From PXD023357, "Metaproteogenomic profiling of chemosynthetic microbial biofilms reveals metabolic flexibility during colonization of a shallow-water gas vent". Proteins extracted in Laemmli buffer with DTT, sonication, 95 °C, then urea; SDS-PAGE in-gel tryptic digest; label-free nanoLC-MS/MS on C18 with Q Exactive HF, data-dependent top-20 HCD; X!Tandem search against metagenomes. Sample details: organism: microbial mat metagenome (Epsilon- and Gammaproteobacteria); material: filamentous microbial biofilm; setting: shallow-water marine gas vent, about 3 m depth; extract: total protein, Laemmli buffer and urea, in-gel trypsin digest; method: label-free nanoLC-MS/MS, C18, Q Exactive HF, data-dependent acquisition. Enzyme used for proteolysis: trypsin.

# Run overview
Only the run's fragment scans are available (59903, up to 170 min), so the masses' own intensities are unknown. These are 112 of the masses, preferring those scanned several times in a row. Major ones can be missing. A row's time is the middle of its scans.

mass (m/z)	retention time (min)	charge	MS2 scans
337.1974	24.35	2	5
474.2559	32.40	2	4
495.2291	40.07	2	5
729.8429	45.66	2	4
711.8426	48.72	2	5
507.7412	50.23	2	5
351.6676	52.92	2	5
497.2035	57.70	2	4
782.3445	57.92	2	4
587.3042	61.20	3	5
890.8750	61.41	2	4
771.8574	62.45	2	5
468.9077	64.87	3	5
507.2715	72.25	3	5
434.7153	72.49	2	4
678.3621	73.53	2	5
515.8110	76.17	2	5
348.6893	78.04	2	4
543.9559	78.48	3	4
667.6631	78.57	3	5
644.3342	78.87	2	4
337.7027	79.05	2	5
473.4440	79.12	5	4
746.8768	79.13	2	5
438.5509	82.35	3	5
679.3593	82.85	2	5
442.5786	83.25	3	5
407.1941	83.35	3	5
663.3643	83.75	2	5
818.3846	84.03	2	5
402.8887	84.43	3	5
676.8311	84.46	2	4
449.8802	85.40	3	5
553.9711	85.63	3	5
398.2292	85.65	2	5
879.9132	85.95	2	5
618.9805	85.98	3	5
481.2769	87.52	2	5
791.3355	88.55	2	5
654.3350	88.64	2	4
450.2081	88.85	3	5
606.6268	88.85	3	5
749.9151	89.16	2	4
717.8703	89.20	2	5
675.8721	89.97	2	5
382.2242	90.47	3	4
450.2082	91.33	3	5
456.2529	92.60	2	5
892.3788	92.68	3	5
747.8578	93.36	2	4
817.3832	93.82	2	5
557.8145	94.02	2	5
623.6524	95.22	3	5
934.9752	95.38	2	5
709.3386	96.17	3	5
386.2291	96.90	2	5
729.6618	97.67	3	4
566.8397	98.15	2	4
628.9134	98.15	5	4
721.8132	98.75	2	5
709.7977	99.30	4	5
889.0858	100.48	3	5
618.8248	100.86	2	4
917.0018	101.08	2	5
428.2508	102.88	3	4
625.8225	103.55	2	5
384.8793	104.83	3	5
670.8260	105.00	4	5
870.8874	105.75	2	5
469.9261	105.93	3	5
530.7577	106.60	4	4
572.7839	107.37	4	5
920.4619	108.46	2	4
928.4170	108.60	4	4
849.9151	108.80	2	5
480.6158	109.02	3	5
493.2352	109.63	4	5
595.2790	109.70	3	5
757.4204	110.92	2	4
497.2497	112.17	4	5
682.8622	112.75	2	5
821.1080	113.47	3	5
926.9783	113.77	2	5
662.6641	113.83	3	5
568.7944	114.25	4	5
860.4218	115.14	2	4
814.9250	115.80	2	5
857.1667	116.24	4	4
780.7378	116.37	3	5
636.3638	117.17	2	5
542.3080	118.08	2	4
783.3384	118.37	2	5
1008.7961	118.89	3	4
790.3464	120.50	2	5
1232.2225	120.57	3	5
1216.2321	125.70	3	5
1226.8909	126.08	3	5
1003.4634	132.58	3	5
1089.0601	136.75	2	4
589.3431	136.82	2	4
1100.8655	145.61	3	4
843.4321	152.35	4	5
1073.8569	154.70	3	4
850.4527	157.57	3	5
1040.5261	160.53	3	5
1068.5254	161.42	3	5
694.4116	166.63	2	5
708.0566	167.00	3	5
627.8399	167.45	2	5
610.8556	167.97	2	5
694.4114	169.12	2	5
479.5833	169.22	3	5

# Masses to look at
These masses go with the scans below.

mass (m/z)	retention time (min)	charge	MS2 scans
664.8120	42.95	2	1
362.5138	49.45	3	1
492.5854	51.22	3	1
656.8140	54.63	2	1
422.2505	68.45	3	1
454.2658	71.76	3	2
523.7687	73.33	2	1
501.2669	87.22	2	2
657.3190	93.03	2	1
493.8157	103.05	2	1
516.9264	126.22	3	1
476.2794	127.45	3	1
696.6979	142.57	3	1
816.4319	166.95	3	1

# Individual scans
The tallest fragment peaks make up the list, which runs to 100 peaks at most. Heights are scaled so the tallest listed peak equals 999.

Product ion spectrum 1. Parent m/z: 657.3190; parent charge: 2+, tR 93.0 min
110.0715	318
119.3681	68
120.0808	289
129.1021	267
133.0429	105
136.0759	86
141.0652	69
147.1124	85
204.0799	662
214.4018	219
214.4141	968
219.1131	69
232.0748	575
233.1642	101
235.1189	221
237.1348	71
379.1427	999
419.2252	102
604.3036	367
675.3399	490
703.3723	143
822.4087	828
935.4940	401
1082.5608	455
Leading candidate: C[Carbamidomethyl]AFLFAGQGSQK (confident)
Identified fragments:
b3+: 379.1427
y8+: 822.4087
a2+: 204.0799
b2+: 232.0748
y7+: 675.3399
y10+: 1082.5608
y9+: 935.4940
y6+: 604.3036
immonium F: 120.0808
y1-H2O+: 129.1021
a1+: 133.0429
y4+: 419.2252
y1+: 147.1124
internal-AF: 219.1131

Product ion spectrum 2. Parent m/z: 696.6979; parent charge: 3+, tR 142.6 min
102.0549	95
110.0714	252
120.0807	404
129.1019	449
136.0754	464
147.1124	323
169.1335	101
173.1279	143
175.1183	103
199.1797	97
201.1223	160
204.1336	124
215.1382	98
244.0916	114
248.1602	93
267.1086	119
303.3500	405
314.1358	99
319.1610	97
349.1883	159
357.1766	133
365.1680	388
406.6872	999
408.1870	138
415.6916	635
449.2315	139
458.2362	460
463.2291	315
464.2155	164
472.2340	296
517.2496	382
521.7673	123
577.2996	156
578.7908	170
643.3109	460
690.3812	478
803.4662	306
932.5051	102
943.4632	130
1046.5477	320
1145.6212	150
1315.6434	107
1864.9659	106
Leading candidate: HEIHPDTIVNEILIDAMK (confident)
Identified fragments:
b7-H2O++: 406.6872
b7++: 415.6916
y6+: 690.3812
b11++: 643.3109
y1-H2O+: 129.1019
b6++: 365.1680
b4+: 517.2496
y1+: 147.1124
y9+: 1046.5477
b8-H2O++: 463.2291
y7+: 803.4662
b8++: 472.2340
immonium H: 110.0714
b10++: 578.7908
y4+: 464.2155
y3+: 349.1883
y5+: 577.2996
y10+: 1145.6212
internal-NEI: 357.1766
b8+: 943.4632
b9++: 521.7673
b2+: 267.1086
internal-NE: 244.0916
y8+: 932.5051
internal-PDT: 314.1358
internal-TI: 215.1382
immonium E: 102.0549

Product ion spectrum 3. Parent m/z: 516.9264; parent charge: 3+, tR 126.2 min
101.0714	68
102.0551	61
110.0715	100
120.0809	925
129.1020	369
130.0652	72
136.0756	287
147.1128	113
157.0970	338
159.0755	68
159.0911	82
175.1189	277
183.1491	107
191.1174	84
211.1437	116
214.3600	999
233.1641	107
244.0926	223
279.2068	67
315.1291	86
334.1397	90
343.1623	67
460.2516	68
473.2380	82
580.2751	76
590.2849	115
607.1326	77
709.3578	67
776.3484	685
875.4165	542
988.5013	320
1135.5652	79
Leading candidate: VGADAFLVGEHFMR (confident)
Identified fragments:
immonium F: 120.0809
y6+: 776.3484
y7+: 875.4165
a2+: 129.1020
b2+: 157.0970
y8+: 988.5013
y1+: 175.1189
internal-GAD: 244.0926
y4+: 590.2849
immonium H: 110.0715
internal-DAF: 334.1397
internal-GADA: 315.1291
y9+: 1135.5652
b4+: 343.1623
immonium E: 102.0551

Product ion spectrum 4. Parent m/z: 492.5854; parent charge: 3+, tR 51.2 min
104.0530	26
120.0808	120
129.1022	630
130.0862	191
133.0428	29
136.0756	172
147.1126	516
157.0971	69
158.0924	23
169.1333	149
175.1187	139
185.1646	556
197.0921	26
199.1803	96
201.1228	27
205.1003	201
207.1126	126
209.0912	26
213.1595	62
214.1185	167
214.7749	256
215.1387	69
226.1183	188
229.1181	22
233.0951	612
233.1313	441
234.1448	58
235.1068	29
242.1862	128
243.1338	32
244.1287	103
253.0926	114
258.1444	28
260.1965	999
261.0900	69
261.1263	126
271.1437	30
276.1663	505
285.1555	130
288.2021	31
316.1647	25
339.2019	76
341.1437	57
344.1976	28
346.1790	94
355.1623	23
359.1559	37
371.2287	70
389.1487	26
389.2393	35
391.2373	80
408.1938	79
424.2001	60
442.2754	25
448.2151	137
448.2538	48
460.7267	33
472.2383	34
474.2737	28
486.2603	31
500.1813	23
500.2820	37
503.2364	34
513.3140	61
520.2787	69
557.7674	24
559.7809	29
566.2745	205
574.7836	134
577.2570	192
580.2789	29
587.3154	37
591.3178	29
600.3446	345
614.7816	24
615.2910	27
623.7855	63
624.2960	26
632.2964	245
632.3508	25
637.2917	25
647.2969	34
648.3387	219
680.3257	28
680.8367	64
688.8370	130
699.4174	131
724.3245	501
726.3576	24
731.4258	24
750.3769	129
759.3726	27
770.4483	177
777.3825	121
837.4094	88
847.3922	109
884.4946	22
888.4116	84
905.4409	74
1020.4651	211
Leading candidate: VIDKDQEGAMELK (confident)
Identified fragments:
y2+: 260.1965
y1-H2O+: 129.1022
a2+: 185.1646
y1+: 147.1126
y11++: 632.2964
y6+: 648.3387
y9+: 1020.4651
y10-NH3++: 566.2745
y1-NH3+: 130.0862
y10++: 574.7836
y12++: 688.8370
y2-H2O+: 242.1862
y7+: 777.3825
y8-NH3+: 888.4116
y8+: 905.4409
y3-H2O+: 371.2287
y4+: 520.2787
y11-NH3++: 623.7855
b2+: 213.1595
internal-DKD: 359.1559
y3+: 389.2393
internal-IDKD: 472.2383
y5+: 591.3178
y12-NH3++: 680.3257
y7-H2O+: 759.3726
immonium M: 104.0530
internal-EGAM: 389.1487

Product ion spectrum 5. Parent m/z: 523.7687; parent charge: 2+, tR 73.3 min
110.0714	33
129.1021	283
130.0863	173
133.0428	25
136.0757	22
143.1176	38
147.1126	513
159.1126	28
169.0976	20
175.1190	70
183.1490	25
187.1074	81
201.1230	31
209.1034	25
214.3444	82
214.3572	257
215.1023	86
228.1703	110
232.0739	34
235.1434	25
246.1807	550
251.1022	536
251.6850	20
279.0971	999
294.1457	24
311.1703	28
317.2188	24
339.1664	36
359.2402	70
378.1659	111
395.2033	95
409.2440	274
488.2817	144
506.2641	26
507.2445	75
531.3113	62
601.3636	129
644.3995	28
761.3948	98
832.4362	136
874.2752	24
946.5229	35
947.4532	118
Leading candidate: VDAC[Carbamidomethyl]IEALR (confident)
Identified fragments:
y4+: 488.2817
y7+: 832.4362
y5+: 601.3636
y8+: 947.4532
y6+: 761.3948
b2+: 215.1023
a2+: 187.1074
y3+: 359.2402
y1+: 175.1190
immonium C(cam): 133.0428

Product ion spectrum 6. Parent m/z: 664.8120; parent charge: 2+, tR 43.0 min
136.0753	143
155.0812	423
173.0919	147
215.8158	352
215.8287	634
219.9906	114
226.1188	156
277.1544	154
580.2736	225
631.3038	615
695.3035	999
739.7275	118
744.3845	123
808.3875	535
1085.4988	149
Leading candidate: ATANYLN[Deamidated]SQM[Oxidation]AK (fairly confident)
Identified fragments:
y6+: 695.3035
y6-CH4SO+: 631.3038
y7+: 808.3875
b2-H2O+: 155.0812
y5+: 580.2736
b3-H2O+: 226.1188
internal-YL: 277.1544
y9+: 1085.4988
b2+: 173.0919
immonium Y: 136.0753
y7-CH4SO+: 744.3845

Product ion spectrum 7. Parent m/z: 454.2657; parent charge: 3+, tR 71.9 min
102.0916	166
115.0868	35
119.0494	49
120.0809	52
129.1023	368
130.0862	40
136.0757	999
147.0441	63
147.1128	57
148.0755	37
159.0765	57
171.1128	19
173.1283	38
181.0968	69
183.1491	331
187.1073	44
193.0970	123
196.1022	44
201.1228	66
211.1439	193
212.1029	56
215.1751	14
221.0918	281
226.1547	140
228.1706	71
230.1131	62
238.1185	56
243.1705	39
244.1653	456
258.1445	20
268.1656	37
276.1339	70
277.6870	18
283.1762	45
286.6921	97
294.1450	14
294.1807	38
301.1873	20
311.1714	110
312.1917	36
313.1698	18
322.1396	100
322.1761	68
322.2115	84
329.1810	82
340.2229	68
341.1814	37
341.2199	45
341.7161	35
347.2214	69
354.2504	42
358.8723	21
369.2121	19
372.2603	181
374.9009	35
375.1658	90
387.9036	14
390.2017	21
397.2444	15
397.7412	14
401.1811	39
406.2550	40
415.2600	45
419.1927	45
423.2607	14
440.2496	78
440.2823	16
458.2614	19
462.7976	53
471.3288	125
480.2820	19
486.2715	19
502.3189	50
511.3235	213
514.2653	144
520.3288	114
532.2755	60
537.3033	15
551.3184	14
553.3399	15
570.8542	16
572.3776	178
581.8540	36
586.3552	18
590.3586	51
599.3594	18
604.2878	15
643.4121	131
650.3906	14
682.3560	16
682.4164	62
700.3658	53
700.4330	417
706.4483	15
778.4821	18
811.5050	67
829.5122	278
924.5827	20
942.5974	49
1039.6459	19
Leading candidate: no peptide assigned

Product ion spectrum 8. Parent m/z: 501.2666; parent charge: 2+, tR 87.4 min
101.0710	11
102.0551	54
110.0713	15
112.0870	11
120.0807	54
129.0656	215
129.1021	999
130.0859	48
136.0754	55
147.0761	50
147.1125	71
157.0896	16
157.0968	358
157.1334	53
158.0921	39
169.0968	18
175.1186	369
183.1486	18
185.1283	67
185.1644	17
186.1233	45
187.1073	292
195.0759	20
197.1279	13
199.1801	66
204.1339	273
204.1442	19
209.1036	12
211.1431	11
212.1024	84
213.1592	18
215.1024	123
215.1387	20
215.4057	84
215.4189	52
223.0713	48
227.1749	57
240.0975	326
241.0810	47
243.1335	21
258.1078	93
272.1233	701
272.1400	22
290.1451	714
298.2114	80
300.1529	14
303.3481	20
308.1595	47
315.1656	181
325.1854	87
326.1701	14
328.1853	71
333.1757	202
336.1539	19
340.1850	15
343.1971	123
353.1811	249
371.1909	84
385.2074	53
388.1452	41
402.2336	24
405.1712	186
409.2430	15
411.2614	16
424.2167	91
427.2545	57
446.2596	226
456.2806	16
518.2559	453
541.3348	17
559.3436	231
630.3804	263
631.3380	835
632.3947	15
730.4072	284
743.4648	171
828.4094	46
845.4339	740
Leading candidate: GVDVLLDDR (confident)
Identified fragments:
a2+: 129.1021
y5+: 631.3380
y7+: 845.4339
y2+: 290.1451
b3+: 272.1233
y4+: 518.2559
y1+: 175.1186
b2+: 157.0968
internal-VD-CO: 187.1073
y6+: 730.4072
b4-H2O+: 353.1811
y3+: 405.1712
internal-VD: 215.1024
a4+: 343.1971
b4+: 371.1909
internal-DVL: 328.1853
internal-LL-CO: 199.1801
internal-VDVL: 427.2545
internal-LL: 227.1749
y7-NH3+: 828.4094
y3-NH3+: 388.1452
y1-NH3+: 158.0921
internal-VL: 213.1592
internal-VL-CO: 185.1644
immonium R-NH3: 112.0870

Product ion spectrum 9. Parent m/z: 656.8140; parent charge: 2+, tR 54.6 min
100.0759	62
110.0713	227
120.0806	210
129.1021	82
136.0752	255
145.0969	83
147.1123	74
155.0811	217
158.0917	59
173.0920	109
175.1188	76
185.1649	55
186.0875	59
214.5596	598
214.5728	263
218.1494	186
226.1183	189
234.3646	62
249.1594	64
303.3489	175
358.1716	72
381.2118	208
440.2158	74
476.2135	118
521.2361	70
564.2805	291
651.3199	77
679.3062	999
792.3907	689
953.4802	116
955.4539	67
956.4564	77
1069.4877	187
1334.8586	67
Compared with scan 6, this peptide measures about 16.00 Da lighter. Recurring here: that scan's b2+. Shifted by that mass: that scan's y5+ to 564.2805, y6+ to 679.3062, y7+ to 792.3907, y9+ to 1069.4877.
Leading candidate: ATANYLN[Deamidated]SQMAK (confident)
Identified fragments:
y6+: 679.3062
y7+: 792.3907
y5+: 564.2805
immonium Y: 136.0752
b2-H2O+: 155.0811
b3-H2O+: 226.1183
y9+: 1069.4877
y2+: 218.1494
b2+: 173.0920
a2+: 145.0969
y1-H2O+: 129.1021
y8+ 13C: 956.4564
y1+: 147.1123
b4+: 358.1716
b5+: 521.2361
y8+: 955.4539
internal-AN: 186.0875
internal-AN-CO: 158.0917

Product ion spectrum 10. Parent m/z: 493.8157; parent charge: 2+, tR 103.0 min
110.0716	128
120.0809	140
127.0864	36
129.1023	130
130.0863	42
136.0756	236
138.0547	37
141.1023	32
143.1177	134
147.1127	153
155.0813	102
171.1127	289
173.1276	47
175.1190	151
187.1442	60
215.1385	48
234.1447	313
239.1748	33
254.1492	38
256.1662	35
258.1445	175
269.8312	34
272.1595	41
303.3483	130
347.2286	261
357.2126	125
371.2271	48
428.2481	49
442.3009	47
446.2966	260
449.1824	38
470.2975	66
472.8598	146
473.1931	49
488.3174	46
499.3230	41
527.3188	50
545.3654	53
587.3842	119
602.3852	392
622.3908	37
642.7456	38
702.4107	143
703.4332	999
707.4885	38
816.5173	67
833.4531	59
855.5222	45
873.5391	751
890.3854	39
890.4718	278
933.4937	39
Leading candidate: IGITGVVLSK (confident)
Identified fragments:
y7+: 703.4332
y9+: 873.5391
y6+: 602.3852
y2+: 234.1447
b2+: 171.1127
y3+: 347.2286
y4+: 446.2966
internal-TGV: 258.1445
y1+: 147.1127
a2+: 143.1177
y1-H2O+: 129.1023
internal-TGVV: 357.2126
y8+: 816.5173
internal-IT-CO: 187.1442
y5+: 545.3654
internal-ITGV: 371.2271
internal-IT: 215.1385
y9-H2O+: 855.5222
y1-NH3+: 130.0863
internal-GIT: 272.1595
internal-GIT-H2O: 254.1492
b7-H2O+: 622.3908
internal-GVV: 256.1662

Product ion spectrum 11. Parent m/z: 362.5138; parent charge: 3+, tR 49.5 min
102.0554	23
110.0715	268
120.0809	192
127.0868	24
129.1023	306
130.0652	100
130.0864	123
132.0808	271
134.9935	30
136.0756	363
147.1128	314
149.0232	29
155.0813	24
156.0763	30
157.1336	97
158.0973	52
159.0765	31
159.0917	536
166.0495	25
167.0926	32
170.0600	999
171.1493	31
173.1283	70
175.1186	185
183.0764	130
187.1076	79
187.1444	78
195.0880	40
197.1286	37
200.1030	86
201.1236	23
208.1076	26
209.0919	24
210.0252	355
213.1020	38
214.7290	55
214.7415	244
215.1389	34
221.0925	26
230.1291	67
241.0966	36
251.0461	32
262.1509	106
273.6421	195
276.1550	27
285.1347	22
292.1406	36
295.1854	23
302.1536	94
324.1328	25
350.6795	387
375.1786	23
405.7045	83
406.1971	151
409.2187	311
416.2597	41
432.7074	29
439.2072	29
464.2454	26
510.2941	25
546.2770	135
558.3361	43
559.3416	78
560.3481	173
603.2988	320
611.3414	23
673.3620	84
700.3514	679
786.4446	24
Leading candidate: WAQPGHFSR (confident)
Identified fragments:
y6+: 700.3514
immonium W: 159.0917
y6++: 350.6795
y5+: 603.2988
y3+: 409.2187
immonium H: 110.0715
y4++: 273.6421
immonium F: 120.0809
y1+: 175.1186
y7-NH3++: 406.1971
y4+: 546.2770
y2+: 262.1509
y5++: 302.1536
internal-AQ: 200.1030
y7-H2O++: 405.7045
a2+: 230.1291
internal-GH: 195.0880
internal-PGH: 292.1406
internal-GH-CO: 167.0926
internal-PGHF: 439.2072
internal-PG: 155.0813
internal-PG-CO: 127.0868
internal-HF: 285.1347

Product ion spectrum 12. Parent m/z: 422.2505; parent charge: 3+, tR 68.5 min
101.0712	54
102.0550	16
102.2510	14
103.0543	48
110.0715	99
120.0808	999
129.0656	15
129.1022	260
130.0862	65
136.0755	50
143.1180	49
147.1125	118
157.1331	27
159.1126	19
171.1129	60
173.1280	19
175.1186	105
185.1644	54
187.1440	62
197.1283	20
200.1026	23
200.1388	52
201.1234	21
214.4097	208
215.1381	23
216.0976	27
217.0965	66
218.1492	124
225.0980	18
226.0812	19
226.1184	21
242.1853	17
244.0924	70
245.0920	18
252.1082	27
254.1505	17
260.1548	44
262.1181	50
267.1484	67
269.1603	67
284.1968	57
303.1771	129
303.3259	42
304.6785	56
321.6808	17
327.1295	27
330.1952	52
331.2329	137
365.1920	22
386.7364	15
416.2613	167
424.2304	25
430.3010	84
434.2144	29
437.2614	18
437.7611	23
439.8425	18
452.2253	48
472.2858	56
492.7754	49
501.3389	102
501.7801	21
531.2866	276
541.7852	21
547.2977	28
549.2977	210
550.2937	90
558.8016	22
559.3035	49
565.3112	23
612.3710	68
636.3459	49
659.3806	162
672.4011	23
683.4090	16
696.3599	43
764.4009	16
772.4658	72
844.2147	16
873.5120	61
Leading candidate: INHTVAQAVLAK (confident)
Identified fragments:
y1-H2O+: 129.1022
y3+: 331.2329
y2+: 218.1492
y1+: 147.1125
y5+: 501.3389
immonium H: 110.0715
y4+: 430.3010
y6-NH3+: 612.3710
y1-NH3+: 130.0862
immonium Q: 101.0712
a2+: 200.1388
b6+: 636.3459
b5-H2O+: 547.2977
b5+: 565.3112
b3+: 365.1920
y2-NH3+: 201.1234
b7+: 764.4009
y7-NH3+: 683.4090

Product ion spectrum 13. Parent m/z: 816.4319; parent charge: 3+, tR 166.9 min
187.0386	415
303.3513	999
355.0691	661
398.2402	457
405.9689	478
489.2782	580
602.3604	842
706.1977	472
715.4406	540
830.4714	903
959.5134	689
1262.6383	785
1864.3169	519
Leading candidate: LGLNIPDYVTVMTAEDIINTVR (fairly confident)
Identified fragments:
y7+: 830.4714
y5+: 602.3604
y11+: 1262.6383
y8+: 959.5134
y4+: 489.2782
y6+: 715.4406
b4+: 398.2402

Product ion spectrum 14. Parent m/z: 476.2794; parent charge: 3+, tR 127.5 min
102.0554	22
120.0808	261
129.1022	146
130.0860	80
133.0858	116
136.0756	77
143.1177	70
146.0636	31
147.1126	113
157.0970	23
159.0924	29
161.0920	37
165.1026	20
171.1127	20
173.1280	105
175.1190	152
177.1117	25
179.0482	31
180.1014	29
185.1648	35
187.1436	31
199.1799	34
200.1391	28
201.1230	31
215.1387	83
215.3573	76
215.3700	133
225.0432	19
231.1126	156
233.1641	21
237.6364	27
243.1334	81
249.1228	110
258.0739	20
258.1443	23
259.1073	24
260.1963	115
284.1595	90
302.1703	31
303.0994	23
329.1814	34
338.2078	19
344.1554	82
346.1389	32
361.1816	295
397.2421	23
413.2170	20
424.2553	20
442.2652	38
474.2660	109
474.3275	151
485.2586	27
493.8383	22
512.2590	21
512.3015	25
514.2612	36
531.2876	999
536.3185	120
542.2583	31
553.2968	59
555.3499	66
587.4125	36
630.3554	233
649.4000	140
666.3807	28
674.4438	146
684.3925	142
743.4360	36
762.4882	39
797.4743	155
Leading candidate: AKELLELVGLGER (confident)
Identified fragments:
y5+: 531.2876
y3+: 361.1816
y6+: 630.3554
b7+: 797.4743
y1+: 175.1190
internal-VG-CO: 129.1022
b6+: 684.3925
y4+: 474.2660
internal-EL-CO: 215.1387
y3-NH3+: 344.1554
internal-EL: 243.1334
internal-GL-CO: 143.1177
b5+: 555.3499
b4+: 442.2652
y7+: 743.4360
y5-NH3+: 514.2612
b3+: 329.1814
b2+: 200.1391
b6-H2O+: 666.3807
y4++: 237.6364
internal-ELLE: 485.2586
internal-KE: 258.1443
internal-VG: 157.0970
immonium E: 102.0554
internal-GL: 171.1127
b4-H2O+: 424.2553

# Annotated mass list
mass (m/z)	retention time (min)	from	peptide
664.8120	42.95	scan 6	ATANYLN[Deamidated]SQM[Oxidation]AK
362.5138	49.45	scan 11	WAQPGHFSR
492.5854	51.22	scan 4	VIDKDQEGAMELK
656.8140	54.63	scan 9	ATANYLN[Deamidated]SQMAK
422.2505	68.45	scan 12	INHTVAQAVLAK
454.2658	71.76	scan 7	unknown
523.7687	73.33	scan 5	VDAC[Carbamidomethyl]IEALR
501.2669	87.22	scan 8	GVDVLLDDR
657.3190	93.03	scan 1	C[Carbamidomethyl]AFLFAGQGSQK
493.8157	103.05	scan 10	IGITGVVLSK
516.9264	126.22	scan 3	VGADAFLVGEHFMR
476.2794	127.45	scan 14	AKELLELVGLGER
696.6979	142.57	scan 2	HEIHPDTIVNEILIDAMK
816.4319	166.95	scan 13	LGLNIPDYVTVMTAEDIINTVR